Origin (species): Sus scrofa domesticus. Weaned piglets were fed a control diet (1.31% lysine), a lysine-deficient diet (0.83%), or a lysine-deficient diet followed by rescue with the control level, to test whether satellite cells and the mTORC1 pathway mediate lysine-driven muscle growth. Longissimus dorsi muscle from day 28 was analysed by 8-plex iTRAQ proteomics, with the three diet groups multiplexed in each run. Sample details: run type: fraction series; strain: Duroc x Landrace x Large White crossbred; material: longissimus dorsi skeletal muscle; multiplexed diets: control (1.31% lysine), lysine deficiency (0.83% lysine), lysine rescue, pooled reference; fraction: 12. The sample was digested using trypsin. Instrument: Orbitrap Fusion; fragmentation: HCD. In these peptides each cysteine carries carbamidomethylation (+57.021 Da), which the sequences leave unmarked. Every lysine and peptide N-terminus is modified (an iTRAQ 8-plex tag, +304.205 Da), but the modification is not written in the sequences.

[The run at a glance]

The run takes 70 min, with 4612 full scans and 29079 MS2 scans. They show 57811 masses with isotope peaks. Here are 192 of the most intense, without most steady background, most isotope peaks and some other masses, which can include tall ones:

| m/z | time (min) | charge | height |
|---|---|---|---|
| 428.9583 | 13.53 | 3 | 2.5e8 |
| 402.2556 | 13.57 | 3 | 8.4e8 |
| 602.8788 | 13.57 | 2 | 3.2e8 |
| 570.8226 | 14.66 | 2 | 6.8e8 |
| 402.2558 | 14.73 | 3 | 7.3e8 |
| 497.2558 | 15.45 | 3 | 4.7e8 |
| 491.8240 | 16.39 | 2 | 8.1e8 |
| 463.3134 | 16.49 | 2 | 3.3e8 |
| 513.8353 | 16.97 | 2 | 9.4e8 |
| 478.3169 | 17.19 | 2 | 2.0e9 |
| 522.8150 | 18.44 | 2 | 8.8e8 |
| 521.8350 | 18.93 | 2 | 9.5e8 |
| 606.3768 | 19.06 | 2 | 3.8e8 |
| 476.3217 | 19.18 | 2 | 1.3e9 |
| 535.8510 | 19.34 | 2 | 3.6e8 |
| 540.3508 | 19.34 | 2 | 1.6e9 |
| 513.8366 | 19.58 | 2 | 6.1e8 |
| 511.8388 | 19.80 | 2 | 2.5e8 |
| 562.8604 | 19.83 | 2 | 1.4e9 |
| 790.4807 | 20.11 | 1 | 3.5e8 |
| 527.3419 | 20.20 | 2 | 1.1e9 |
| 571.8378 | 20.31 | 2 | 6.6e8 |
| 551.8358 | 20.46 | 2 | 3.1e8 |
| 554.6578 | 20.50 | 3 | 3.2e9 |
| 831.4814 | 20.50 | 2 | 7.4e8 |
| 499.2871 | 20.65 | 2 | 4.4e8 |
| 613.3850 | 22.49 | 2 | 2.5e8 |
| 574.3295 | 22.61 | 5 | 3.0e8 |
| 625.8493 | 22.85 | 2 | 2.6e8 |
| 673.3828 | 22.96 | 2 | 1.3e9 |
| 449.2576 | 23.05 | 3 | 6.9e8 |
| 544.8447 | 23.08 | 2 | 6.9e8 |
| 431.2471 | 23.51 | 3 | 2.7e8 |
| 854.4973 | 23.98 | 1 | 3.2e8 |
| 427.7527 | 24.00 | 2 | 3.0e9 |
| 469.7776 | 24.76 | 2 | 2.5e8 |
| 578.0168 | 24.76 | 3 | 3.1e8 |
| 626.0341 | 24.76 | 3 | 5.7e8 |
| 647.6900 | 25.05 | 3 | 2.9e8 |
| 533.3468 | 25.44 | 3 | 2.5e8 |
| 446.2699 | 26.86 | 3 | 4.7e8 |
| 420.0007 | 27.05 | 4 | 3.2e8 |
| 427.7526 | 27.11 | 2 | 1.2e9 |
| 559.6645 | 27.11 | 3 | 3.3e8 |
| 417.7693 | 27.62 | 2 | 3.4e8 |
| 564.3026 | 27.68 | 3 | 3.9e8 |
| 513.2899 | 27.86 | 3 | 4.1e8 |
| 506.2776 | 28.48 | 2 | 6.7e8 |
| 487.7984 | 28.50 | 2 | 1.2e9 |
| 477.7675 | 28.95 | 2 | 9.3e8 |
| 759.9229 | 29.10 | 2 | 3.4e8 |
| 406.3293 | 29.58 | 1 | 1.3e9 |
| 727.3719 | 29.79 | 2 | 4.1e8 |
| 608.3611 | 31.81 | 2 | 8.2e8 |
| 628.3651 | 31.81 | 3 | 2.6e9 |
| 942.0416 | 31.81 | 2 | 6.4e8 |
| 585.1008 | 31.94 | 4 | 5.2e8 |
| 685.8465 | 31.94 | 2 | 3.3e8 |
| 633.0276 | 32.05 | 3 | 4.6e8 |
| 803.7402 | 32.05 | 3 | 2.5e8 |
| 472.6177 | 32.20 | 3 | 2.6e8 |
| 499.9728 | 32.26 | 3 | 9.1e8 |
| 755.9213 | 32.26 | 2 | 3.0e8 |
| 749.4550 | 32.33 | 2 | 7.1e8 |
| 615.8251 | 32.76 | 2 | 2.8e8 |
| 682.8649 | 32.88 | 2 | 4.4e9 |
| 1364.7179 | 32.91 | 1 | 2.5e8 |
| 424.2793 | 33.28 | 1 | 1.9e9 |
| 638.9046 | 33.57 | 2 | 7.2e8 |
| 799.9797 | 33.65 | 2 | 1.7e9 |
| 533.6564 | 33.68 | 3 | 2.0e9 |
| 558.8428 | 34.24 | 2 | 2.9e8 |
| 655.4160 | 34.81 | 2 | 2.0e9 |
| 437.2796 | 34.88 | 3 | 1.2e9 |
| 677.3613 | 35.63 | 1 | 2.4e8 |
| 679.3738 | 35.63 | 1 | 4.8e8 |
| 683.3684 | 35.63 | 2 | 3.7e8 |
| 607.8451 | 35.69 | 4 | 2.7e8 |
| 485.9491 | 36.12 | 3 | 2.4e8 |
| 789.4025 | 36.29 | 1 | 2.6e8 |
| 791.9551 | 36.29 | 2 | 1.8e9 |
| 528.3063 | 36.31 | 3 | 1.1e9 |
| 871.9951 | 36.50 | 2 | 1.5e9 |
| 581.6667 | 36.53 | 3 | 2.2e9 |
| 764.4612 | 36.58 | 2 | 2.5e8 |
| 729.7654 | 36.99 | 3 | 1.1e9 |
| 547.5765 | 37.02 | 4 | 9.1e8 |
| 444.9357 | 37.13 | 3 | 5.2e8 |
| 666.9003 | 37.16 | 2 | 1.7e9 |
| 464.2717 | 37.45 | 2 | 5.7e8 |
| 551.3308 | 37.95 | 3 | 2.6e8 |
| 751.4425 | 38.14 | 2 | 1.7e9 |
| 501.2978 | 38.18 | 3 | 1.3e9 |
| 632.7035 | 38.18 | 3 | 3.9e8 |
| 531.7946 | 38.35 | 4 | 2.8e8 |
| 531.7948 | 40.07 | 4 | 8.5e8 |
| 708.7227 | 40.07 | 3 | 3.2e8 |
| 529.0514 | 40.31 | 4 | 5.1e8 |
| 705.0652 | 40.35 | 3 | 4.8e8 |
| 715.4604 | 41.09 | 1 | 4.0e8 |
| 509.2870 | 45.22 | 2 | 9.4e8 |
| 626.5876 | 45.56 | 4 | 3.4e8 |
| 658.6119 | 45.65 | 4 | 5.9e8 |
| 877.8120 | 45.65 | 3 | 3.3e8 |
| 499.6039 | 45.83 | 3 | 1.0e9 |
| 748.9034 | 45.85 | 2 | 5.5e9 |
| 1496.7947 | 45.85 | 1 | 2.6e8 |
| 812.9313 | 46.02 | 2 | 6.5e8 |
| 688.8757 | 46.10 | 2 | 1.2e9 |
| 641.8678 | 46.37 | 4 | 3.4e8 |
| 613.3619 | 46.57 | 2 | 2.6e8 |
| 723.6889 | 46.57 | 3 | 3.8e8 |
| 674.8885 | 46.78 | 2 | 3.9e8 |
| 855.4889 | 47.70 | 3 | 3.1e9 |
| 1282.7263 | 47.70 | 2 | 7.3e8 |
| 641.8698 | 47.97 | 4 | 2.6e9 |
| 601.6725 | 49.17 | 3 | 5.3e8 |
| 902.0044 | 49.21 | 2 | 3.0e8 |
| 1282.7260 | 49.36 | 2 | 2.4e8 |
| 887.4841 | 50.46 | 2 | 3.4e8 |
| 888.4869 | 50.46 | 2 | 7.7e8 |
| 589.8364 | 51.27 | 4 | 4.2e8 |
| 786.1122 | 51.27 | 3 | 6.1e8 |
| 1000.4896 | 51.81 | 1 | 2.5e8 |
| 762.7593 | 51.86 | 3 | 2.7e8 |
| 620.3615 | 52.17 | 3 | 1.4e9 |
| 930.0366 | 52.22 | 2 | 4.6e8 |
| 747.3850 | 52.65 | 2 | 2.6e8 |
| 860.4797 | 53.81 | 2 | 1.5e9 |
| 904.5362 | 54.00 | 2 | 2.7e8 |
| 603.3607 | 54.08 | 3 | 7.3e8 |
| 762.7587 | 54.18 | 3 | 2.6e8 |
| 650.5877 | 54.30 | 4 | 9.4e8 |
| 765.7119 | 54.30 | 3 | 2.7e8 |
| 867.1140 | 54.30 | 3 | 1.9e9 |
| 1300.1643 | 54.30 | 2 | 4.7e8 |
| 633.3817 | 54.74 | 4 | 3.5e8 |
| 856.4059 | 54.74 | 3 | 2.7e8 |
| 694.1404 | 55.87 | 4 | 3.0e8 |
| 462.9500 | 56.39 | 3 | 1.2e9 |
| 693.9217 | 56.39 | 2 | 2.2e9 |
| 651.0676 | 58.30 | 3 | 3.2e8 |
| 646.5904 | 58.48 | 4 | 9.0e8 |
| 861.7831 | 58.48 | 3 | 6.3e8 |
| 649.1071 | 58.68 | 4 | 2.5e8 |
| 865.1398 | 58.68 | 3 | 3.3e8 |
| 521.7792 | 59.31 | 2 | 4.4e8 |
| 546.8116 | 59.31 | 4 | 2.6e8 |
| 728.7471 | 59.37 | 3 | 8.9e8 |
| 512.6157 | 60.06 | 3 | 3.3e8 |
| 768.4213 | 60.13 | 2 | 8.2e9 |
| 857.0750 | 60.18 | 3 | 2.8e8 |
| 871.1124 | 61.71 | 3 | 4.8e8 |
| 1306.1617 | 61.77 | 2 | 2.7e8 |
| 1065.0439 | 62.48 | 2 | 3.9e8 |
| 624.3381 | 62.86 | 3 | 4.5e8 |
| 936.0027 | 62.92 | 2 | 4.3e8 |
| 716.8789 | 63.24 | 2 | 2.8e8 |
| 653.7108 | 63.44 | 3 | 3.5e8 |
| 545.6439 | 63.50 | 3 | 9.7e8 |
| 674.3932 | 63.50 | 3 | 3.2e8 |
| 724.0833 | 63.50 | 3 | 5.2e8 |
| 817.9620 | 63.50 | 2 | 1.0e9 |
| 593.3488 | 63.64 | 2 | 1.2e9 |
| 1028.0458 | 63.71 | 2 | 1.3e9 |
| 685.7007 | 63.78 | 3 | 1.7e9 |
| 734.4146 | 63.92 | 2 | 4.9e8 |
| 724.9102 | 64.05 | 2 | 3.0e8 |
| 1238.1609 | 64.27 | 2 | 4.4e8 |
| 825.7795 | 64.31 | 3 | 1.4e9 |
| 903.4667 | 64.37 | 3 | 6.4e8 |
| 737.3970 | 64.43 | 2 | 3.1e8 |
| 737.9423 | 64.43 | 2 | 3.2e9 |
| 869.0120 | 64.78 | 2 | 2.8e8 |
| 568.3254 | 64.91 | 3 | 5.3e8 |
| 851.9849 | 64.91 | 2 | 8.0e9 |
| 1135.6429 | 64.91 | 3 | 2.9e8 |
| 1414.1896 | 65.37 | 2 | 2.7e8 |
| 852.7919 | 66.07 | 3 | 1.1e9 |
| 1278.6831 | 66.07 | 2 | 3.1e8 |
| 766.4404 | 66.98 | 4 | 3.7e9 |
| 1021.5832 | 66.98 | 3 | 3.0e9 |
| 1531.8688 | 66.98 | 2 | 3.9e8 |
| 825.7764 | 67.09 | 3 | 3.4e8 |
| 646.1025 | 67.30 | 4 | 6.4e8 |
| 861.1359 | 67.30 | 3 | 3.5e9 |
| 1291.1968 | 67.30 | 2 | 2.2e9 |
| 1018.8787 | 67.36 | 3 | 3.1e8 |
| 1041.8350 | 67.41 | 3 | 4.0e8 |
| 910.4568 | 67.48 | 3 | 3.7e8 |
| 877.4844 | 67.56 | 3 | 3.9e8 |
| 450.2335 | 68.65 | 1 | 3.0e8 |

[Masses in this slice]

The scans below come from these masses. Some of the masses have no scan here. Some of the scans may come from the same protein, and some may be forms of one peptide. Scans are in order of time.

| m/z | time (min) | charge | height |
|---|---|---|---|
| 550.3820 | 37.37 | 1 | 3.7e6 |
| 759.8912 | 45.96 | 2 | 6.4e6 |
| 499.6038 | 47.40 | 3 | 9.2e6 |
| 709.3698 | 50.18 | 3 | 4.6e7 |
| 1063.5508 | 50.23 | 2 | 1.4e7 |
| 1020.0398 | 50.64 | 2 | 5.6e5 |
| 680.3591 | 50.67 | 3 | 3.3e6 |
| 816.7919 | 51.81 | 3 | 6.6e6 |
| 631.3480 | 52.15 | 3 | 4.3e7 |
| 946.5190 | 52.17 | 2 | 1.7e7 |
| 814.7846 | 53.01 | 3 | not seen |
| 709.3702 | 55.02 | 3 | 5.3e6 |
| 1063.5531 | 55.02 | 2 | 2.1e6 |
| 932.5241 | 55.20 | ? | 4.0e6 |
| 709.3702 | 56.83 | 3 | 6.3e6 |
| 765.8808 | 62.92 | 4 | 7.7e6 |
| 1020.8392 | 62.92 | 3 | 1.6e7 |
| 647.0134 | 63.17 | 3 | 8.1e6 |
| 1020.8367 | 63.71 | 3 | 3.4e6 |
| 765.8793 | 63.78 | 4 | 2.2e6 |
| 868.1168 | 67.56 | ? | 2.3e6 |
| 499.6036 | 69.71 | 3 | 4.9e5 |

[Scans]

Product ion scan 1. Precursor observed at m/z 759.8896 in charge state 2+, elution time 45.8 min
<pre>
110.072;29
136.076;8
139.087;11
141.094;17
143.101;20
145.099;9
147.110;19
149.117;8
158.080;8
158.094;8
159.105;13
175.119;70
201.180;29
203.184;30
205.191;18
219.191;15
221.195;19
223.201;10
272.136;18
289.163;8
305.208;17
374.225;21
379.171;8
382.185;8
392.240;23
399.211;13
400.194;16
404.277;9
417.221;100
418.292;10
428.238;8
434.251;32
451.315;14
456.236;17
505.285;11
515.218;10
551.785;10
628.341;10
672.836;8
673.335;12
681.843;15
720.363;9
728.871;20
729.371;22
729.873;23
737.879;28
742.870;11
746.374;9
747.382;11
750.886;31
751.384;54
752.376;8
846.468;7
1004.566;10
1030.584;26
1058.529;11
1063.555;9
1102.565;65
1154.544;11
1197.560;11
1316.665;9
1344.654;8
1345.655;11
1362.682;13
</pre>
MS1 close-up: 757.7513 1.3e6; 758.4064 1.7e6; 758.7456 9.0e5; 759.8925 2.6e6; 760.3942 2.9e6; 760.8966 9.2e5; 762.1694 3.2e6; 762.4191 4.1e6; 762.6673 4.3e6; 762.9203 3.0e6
Interpretation: EAFTVIDQNR and a sodium ion in place of a proton (+21.982 Da), position not fixed by the fragments
Est. probability: 40%
Interpreted peaks: y1-NH3 158.094; y1 175.119; y2-NH3 272.136; y2 289.163; y3-H2O 399.211; y3-NH3 400.194; y3 417.221; a1 428.238; b1 456.236; y4-NH3 515.218; p-H2O 2+ 750.886; p-NH3 2+ 751.384; y9 1063.555; b7 1102.565

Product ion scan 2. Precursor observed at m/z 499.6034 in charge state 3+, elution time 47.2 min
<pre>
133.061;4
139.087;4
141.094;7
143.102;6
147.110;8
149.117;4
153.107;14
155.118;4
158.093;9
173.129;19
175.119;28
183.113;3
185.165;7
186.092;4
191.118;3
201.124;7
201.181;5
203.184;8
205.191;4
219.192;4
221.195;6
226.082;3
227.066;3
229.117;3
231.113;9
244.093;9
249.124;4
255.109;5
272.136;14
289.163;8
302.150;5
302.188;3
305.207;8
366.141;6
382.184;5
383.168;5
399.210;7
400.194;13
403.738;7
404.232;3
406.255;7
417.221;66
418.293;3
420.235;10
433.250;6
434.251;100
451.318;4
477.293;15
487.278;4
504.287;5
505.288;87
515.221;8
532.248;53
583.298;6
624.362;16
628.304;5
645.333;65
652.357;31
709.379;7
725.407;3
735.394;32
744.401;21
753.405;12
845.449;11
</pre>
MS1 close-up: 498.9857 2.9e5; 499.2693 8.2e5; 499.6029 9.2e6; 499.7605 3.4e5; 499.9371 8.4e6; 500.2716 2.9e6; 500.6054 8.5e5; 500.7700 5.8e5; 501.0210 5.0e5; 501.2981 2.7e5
Interpretation: EAFTVIDQNR
Est. probability: 99%
Interpreted peaks: y1-NH3 158.093; int TV-CO 173.129; y1 175.119; int TV-H2O 183.113; int TV 201.124; int ID 229.117; int FT-H2O 231.113; int DQ 244.093; int FT 249.124; y2-NH3 272.136; y2 289.163; y3-H2O 399.210; y3-NH3 400.194; y3 417.221; a2 477.293; b2-H2O 487.278; b2 505.288; y4-NH3 515.221; y4 532.248; a3 624.362; y5-NH3 628.304; y5 645.333; b3 652.357; b4-H2O 735.394; y6 744.401; b4 753.405; y7 845.449

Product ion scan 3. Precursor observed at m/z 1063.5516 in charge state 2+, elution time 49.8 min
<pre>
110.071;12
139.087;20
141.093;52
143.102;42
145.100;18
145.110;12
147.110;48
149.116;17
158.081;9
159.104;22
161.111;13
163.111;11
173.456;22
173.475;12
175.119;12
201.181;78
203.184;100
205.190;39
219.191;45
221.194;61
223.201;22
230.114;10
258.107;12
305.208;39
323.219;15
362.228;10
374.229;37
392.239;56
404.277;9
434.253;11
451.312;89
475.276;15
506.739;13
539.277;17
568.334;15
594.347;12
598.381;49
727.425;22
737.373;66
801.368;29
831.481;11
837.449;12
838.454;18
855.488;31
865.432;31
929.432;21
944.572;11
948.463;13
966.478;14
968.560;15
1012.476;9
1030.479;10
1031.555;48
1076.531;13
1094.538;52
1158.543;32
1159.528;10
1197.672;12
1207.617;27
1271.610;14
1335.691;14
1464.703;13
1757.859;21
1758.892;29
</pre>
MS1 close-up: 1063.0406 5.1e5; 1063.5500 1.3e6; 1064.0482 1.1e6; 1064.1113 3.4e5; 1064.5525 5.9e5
Interpretation: SM(ox)FDQTQIQEFK
Est. probability: 99%
Interpreted peaks: b1 392.239; y1 451.312; b2-CH4SO 475.276; b2 539.277; y2 598.381; y3 727.425; b4-CH4SO 737.373; b4 801.368; y4-NH3 838.454; y4 855.488; b5-CH4SO 865.432; b5 929.432; b6-CH4SO 966.478; y5 968.560; b6-H2O 1012.476; b6 1030.479; p-CH4SO 2+ 1031.555; b7-CH4SO 1094.538; b7 1158.543; y7 1197.672; b8-CH4SO 1207.617; b8 1271.610

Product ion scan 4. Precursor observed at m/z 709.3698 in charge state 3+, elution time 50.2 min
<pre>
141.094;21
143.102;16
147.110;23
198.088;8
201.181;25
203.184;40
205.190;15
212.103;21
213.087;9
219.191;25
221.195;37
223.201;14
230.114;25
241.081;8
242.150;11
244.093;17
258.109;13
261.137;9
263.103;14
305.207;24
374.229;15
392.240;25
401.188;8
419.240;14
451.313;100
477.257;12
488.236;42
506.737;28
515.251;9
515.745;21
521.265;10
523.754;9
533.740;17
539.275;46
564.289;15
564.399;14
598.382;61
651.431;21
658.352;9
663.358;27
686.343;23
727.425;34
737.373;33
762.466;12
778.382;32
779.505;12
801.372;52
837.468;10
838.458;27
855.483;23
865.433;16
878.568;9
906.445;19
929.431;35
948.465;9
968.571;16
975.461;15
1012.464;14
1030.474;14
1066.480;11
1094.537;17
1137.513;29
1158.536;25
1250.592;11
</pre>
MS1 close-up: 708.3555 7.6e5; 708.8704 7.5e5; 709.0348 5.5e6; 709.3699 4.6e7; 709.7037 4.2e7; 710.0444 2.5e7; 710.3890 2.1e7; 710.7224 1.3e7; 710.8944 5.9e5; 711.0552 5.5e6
The same neutral mass as scan 3, in a different charge state and at about the same time. The peaks in common include that scan's b5, b6, b7, y1, y2, y3, y4 and y5.
Interpretation: SM(ox)FDQTQIQEFK
Est. probability: 99%
Interpreted peaks: b1 392.240; y4-H2O 2+ 419.240; y1 451.313; b2-H2O 521.265; b2 539.275; y2 598.382; a3 658.352; y8 2+ 663.358; b3 686.343; y3 727.425; b4-CH4SO 737.373; b4 801.372; y4-H2O 837.468; y4-NH3 838.458; y4 855.483; b5-CH4SO 865.433; b5 929.431; y5 968.571; b6-H2O 1012.464; b6 1030.474; b7-CH4SO 1094.537; b7 1158.536

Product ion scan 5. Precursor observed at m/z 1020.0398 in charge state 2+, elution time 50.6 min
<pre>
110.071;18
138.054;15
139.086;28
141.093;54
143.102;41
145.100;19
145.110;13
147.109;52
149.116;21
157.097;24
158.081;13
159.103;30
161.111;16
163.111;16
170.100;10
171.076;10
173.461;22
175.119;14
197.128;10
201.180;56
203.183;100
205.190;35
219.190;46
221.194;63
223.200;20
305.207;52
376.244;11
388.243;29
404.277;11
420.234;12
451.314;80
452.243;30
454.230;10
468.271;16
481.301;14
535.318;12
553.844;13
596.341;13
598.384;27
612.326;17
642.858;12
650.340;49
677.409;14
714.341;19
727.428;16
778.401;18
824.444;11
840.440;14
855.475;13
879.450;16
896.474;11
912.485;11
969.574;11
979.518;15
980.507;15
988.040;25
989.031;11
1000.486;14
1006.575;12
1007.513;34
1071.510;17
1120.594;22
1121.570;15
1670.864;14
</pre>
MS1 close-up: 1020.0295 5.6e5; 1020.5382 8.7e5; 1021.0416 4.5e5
Against scan 4, this peptide measures about 87.02 Da lighter. Recurring here: scan 4's y1, y2, y3 and y4. Shifted by that mass: that scan's b2 to 452.243 (b1 here), b4 to 714.341 (b3 here), b7 to 1071.510 (b6 here).
Interpretation: M(ox)FDQTQIQEFK
Est. probability: 85%
Interpreted peaks: y1 451.314; b1 452.243; b2-CH4SO 535.318; y2 598.384; b3-CH4SO 650.340; b3 714.341; y3 727.428; b4-CH4SO 778.401; y4 855.475; b5-CH4SO 879.450; p-CH4SO 2+ 988.040; b6-CH4SO 1007.513; b6 1071.510; b7-CH4SO 1120.594

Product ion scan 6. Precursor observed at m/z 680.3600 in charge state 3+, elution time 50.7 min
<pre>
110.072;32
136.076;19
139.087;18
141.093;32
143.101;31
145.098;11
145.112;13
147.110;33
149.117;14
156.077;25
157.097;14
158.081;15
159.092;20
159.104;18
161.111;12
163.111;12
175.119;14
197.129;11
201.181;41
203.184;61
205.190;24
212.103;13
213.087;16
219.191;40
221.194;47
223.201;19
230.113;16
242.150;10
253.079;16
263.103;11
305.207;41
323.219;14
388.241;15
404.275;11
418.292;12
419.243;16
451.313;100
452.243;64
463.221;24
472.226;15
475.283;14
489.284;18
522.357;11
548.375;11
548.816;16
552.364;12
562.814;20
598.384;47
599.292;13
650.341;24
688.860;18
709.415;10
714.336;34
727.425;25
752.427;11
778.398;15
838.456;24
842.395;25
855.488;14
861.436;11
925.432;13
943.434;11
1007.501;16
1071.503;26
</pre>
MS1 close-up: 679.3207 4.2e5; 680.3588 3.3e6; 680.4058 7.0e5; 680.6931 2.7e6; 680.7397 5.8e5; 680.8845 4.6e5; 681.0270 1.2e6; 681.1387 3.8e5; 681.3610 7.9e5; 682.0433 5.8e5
The same neutral mass as scan 5, in a different charge state and at about the same time. Recurring here: scan 5's b1, b3, b6, y1, y2, y3 and y4.
Interpretation: M(ox)FDQTQIQEFK
Est. probability: 99%
Interpreted peaks: y4-H2O 2+ 419.243; y1 451.313; b1 452.243; y6 2+ 548.816; y2 598.384; b3-CH4SO 650.341; y3-H2O 709.415; b3 714.336; y3 727.425; b4-CH4SO 778.398; y4-NH3 838.456; b4 842.395; y4 855.488; b5-H2O 925.432; b5 943.434; b6-CH4SO 1007.501; b6 1071.503

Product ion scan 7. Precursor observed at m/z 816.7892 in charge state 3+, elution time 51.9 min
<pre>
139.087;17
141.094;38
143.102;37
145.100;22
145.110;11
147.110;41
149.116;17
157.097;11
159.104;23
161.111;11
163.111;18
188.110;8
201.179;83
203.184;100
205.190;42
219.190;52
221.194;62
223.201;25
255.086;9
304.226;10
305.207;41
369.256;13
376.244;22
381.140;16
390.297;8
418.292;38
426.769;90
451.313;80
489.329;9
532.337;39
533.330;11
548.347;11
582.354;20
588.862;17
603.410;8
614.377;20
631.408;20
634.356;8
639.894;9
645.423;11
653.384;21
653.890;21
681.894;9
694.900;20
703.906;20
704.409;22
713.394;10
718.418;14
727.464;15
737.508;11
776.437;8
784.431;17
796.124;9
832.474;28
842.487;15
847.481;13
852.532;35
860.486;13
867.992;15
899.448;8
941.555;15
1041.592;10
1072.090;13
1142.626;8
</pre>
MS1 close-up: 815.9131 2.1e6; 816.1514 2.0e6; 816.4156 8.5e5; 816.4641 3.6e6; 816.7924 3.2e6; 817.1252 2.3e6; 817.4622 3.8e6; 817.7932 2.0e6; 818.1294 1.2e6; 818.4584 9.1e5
Interpretation: LNVKNEELDAMMK via the M+1 peak
Est. probability: 99%
Interpreted peaks: a1 390.297; b1 418.292; y1 451.313; b2 532.337; y2 582.354; a3 603.410; b3-NH3 614.377; b3 631.408; b6 2+ 653.890; y3 713.394; b7 2+ 718.418; y4 784.431; b9 2+ 832.474; b10 2+ 867.992; y5 899.448

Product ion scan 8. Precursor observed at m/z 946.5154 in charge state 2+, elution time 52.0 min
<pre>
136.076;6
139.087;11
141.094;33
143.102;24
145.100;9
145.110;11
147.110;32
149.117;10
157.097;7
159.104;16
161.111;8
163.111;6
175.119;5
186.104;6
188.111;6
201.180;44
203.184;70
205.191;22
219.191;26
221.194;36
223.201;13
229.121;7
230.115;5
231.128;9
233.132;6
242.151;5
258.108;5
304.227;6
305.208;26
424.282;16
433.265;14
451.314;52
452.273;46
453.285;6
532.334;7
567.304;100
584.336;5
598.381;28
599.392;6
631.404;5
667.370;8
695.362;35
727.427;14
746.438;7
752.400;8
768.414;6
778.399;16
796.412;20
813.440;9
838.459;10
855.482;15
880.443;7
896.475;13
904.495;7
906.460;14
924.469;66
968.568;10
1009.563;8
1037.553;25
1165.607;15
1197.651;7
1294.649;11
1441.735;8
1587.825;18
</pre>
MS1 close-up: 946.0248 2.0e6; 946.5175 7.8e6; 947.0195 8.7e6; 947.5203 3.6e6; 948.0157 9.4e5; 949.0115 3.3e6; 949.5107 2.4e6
Compared with scan 6, this peptide measures about 147.04 Da lighter. Shared peaks include that scan's y1, y2, y3 and y4. Shifted by that mass: scan 6's b3 to 567.304 (b2 here), b4 to 695.362 (b3 here), b6 to 924.469 (b5 here).
Interpretation: FDQTQIQEFK
Est. probability: 99%
Interpreted peaks: int QI 242.151; int QE 258.108; a1 424.282; y1 451.314; b1 452.273; b2 567.304; y2 598.381; a3 667.370; b3 695.362; y3 727.427; a4 768.414; b4-H2O 778.399; b4 796.412; y4-NH3 838.459; y4 855.482; a5 896.475; b5-H2O 906.460; b5 924.469; y5 968.568; b6 1037.553; b7 1165.607; b8 1294.649; b9 1441.735

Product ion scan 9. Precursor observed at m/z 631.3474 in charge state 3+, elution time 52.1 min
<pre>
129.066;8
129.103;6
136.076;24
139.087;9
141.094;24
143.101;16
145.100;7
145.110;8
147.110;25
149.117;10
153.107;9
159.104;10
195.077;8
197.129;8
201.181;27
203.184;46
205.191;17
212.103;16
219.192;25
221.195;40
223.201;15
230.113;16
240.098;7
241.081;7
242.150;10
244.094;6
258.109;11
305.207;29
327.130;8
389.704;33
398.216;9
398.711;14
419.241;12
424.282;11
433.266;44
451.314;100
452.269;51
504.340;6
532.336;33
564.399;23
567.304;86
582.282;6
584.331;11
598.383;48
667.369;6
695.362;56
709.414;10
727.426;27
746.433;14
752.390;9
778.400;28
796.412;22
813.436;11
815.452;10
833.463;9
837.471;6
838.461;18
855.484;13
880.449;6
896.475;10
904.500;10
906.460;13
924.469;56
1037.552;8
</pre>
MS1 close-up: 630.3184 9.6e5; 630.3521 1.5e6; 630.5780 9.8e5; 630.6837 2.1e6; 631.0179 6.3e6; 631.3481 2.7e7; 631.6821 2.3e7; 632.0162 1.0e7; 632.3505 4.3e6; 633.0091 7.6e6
The same neutral mass as scan 8, at another charge and at about the same time. Shared peaks include scan 8's b3, b4, b5, b6, y1, y2, y3 and y4.
Interpretation: FDQTQIQEFK
Est. probability: 99%
Interpreted peaks: int QT-H2O 212.103; int QT 230.113; int QE-H2O 240.098; int QI 242.150; int DQ 244.094; int QE 258.109; y4-H2O 2+ 419.241; a1 424.282; y1 451.314; b2 567.304; y2 598.383; a3 667.369; b3 695.362; y3-H2O 709.414; y3 727.426; b4-H2O 778.400; b4 796.412; y4-H2O 837.471; y4-NH3 838.461; y4 855.484; a5 896.475; b5-H2O 906.460; b5 924.469; b6 1037.552

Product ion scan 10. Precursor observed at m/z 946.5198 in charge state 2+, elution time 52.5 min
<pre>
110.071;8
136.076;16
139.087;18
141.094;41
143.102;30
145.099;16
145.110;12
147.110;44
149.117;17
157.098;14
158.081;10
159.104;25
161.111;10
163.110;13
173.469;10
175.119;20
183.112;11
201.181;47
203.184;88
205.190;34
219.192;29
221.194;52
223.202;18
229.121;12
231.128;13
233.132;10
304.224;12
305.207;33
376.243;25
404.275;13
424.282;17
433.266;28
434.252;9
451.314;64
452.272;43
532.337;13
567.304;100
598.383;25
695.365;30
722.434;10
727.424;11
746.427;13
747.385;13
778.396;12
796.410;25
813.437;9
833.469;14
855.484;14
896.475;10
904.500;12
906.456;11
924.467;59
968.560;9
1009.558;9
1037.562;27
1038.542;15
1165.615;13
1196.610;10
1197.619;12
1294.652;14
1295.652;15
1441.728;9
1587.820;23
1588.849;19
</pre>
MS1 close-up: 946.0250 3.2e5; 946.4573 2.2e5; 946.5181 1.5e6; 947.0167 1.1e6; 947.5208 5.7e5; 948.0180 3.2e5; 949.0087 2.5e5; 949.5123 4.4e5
Same neutral mass as scan 9, at another charge and at about the same time. Recurring here: that scan's b3, b4, b5, b6, y1, y2, y3 and y4.
Interpretation: FDQTQIQEFK
Est. probability: 99%
Interpreted peaks: a1 424.282; y1 451.314; b1 452.272; b2 567.304; y2 598.383; b3 695.365; y3 727.424; b4-H2O 778.396; b4 796.410; y4 855.484; a5 896.475; b5-H2O 906.456; b5 924.467; y5 968.560; a6 1009.558; b6 1037.562; b7 1165.615; b8 1294.652; b8 isotope 1295.652; b9 1441.728

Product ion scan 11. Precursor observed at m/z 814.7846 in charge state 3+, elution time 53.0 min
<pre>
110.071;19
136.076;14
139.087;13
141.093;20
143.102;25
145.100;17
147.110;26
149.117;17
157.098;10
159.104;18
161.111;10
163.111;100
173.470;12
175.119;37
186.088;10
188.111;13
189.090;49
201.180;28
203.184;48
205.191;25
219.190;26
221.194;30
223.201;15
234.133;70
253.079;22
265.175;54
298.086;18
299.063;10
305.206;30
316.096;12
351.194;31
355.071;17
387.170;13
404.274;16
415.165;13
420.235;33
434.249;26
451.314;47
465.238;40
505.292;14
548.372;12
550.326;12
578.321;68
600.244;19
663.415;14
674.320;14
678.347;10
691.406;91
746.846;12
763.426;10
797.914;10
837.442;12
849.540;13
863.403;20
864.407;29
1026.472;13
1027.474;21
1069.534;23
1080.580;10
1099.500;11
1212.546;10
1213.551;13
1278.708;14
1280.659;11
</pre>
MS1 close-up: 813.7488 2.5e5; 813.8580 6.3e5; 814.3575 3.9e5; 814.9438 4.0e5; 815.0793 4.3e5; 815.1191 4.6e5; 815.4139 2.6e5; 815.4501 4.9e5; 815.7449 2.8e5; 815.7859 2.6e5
Interpretation: EAFTVIDQNRDGIIDK
Est. probability: 90%
Interpreted peaks: b1 434.249; y1 451.314; b2 505.292; y5 849.540; b7 1080.580

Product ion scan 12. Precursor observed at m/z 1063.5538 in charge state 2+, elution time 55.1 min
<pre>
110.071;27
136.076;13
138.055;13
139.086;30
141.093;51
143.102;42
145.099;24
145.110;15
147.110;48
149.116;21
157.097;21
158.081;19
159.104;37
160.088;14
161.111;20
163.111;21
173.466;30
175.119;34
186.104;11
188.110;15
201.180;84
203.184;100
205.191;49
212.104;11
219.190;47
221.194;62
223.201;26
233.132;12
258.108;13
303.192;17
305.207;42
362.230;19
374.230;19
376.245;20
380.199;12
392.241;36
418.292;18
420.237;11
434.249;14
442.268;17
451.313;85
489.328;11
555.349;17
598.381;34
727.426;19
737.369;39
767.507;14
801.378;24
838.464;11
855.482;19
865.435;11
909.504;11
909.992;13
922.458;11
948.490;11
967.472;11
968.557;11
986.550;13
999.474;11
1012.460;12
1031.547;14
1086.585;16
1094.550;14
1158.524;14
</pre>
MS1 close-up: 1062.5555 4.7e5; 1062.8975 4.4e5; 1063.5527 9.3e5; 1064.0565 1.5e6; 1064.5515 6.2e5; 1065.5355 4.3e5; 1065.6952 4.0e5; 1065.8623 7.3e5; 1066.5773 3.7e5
The same precursor as scan 3, but 5 min later. Shared peaks include scan 3's b1, b4, b7, y1, y2, y3, y4 and y5.
Interpretation: SM(ox)FDQTQIQEFK
Est. probability: 99%
Interpreted peaks: whole tag 305.207; b1 392.241; y1 451.313; y2 598.381; y3 727.426; b4-CH4SO 737.369; b4 801.378; y4-NH3 838.464; y4 855.482; y5 968.557; b6-H2O 1012.460; p-CH4SO 2+ 1031.547; b7 1158.524

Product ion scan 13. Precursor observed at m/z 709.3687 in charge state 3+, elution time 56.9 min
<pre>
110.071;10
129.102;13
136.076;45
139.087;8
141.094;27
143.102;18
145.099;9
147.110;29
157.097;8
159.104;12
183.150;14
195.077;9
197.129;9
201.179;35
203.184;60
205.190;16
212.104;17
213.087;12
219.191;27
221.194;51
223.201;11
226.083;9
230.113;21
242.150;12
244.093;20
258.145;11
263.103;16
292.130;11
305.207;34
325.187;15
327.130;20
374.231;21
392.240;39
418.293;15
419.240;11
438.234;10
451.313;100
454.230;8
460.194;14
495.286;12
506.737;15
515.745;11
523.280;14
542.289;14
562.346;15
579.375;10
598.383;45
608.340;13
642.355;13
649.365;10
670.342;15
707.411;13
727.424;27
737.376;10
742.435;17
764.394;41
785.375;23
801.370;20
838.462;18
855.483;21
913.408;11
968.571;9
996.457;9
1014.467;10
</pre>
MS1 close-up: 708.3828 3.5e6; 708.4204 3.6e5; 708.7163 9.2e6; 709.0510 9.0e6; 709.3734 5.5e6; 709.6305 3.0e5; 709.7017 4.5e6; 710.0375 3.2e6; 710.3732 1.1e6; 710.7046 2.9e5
Same precursor as scan 4, but 7 min later. Recurring here: scan 4's b1, b4, y1, y2, y3, y4 and y5.
Interpretation: SM(ox)FDQTQIQEFK
Est. probability: 99%
Interpreted peaks: b1 392.240; y4-H2O 2+ 419.240; y1 451.313; y2 598.383; y3 727.424; b4-CH4SO 737.376; b4 801.370; y4-NH3 838.462; y4 855.483; y5 968.571

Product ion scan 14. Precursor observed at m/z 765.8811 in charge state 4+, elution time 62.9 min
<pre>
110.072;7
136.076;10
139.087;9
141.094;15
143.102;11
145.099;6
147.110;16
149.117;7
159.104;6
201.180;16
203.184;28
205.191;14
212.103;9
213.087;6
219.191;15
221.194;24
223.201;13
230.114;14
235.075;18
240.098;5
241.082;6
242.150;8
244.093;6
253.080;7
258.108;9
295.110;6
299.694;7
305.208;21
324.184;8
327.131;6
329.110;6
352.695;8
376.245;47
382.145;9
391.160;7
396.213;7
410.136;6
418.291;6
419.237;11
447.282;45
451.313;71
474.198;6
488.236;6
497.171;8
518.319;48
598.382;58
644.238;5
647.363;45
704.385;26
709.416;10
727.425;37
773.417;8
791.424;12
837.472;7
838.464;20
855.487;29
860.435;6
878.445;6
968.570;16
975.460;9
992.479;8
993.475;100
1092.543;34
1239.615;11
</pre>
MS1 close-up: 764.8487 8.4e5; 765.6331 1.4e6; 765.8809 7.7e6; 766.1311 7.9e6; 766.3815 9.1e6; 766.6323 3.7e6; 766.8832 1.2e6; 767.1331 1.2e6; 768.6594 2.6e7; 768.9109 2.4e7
Relative to scan 12, the neutral mass is about 934.40 Da heavier. The peaks in common include that scan's y1, y2, y3, y4 and y5.
Interpretation: AAAEGSSN(deam)VFSM(ox)FDQTQIQEFK
Est. probability: 99%
Interpreted peaks: int QT-H2O 212.103; int QT 230.114; int SM(ox) 235.075; int QE-H2O 240.098; int QI 242.150; int DQ 244.093; int QE 258.108; int M(ox)F 295.110; y2 2+ 299.694; b1 376.245; int FDQ 391.160; int M(ox)FD 410.136; y4-H2O 2+ 419.237; b2 447.282; y1 451.313; b3 518.319; y2 598.382; b4 647.363; b5 704.385; y3-H2O 709.416; y3 727.425; b6-H2O 773.417; b6 791.424; y4-H2O 837.472; y4-NH3 838.464; y4 855.487; b7-H2O 860.435; b7 878.445; y5 968.570; b8-H2O 975.460; b8 993.475; b9 1092.543; b10 1239.615

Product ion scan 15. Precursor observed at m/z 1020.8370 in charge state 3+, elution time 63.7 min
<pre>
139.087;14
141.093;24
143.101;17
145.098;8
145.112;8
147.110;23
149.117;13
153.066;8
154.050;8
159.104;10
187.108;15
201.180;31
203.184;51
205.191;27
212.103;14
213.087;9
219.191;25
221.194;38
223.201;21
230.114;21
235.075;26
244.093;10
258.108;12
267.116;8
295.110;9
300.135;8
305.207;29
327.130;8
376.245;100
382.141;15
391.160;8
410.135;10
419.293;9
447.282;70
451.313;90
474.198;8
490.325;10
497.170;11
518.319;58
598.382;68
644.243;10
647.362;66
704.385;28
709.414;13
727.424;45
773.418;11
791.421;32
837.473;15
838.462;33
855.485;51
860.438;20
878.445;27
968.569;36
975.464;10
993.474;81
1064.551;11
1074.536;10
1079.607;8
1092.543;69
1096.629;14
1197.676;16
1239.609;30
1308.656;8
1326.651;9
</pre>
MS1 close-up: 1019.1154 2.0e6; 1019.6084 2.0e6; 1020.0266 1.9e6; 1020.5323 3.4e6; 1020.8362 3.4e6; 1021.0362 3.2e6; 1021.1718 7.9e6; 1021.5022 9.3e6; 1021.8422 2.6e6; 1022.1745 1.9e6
The same neutral mass as scan 14, in a different charge state. Recurring here: that scan's b8, b9, b10, y1, y2, y3, y4 and y5.
Interpretation: AAAEGSSN(deam)VFSM(ox)FDQTQIQEFK
Est. probability: 99%
Interpreted peaks: int QT-H2O 212.103; int QT 230.114; int SM(ox) 235.075; int DQ 244.093; int QE 258.108; int M(ox)F-CO 267.116; int M(ox)F 295.110; b1 376.245; int FSM(ox) 382.141; int FDQ 391.160; int M(ox)FD 410.135; a2 419.293; b2 447.282; y1 451.313; a3 490.325; int SM(ox)FD 497.170; b3 518.319; y2 598.382; b4 647.362; b5 704.385; y3-H2O 709.414; y3 727.424; b6-H2O 773.418; b6 791.421; y4-H2O 837.473; y4-NH3 838.462; y4 855.485; b7-H2O 860.438; b7 878.445; y5 968.569; b8-H2O 975.464; b8 993.474; a9 1064.551; b9-H2O 1074.536; y6-NH3 1079.607; b9 1092.543; y6 1096.629; y7 1197.676; b10 1239.609; b11 1326.651

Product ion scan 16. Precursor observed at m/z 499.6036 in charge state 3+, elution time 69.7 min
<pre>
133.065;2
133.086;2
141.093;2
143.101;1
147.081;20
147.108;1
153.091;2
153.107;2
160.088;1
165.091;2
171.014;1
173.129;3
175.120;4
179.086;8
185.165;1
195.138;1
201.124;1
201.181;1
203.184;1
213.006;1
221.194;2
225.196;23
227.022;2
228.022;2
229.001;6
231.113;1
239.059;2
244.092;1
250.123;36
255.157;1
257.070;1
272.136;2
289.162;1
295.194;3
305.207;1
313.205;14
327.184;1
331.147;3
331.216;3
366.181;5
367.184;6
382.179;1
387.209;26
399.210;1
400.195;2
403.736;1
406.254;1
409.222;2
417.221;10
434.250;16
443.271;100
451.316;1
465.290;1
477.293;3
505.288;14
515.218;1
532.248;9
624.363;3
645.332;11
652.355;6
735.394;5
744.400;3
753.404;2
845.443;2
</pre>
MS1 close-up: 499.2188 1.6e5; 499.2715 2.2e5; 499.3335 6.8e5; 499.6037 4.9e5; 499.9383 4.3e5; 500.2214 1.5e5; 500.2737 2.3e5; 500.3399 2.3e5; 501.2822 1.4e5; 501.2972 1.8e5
Same precursor as scan 2, but 23 min later. Shared peaks include that scan's b4, y1, y2, y3, y4, y5, y6 and y7.
Interpretation: EAFTVIDQNR
Est. probability: 99%
Interpreted peaks: y1 175.120; y2-NH3 272.136; y2 289.162; y3-H2O 399.210; y3-NH3 400.195; a1 406.254; y3 417.221; b1 434.250; a2 477.293; b2 505.288; y4-NH3 515.218; y4 532.248; a3 624.363; y5 645.332; b3 652.355; b4-H2O 735.394; y6 744.400; b4 753.404; y7 845.443

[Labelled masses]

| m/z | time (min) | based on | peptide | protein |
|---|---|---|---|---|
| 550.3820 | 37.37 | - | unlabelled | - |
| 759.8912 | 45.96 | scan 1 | EAFTVIDQNR with a sodium ion in place of a proton (+21.982 Da) (unlocalised) (only a guess) | HUMMLC2B, if the peptide is right |
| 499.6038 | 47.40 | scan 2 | EAFTVIDQNR | HUMMLC2B |
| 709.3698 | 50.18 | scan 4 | SM(ox)FDQTQIQEFK | HUMMLC2B |
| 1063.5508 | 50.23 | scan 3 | SM(ox)FDQTQIQEFK | HUMMLC2B |
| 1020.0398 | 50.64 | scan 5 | M(ox)FDQTQIQEFK | HUMMLC2B |
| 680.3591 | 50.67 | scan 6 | M(ox)FDQTQIQEFK | HUMMLC2B |
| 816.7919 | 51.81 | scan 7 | LNVKNEELDAMMK via the M+1 peak | HUMMLC2B |
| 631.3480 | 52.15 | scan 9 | FDQTQIQEFK | HUMMLC2B |
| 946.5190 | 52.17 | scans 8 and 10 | FDQTQIQEFK | HUMMLC2B |
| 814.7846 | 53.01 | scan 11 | EAFTVIDQNRDGIIDK | HUMMLC2B |
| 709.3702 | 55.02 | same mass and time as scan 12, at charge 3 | SM(ox)FDQTQIQEFK | HUMMLC2B |
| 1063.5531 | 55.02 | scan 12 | SM(ox)FDQTQIQEFK | HUMMLC2B |
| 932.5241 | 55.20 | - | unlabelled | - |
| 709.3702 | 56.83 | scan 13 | SM(ox)FDQTQIQEFK | HUMMLC2B |
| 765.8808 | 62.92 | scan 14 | AAAEGSSN(deam)VFSM(ox)FDQTQIQEFK | HUMMLC2B |
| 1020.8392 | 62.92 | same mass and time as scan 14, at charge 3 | AAAEGSSN(deam)VFSM(ox)FDQTQIQEFK | HUMMLC2B |
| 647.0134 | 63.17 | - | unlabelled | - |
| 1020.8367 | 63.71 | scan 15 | AAAEGSSN(deam)VFSM(ox)FDQTQIQEFK | HUMMLC2B |
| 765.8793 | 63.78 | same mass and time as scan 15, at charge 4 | AAAEGSSN(deam)VFSM(ox)FDQTQIQEFK | HUMMLC2B |
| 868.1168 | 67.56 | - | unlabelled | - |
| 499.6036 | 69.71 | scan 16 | EAFTVIDQNR | HUMMLC2B |

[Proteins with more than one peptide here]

- Scans 2, 3, 4, 5, 6, 7, 8, 9, 10, 11, 12, 13, 14, 15 and 16: 7 peptides of HUMMLC2B (HUMMLC2B, A1XQT5). These scans cover residues 10-47 and 60-72 of its 169 residues. Scan 1 may belong here too.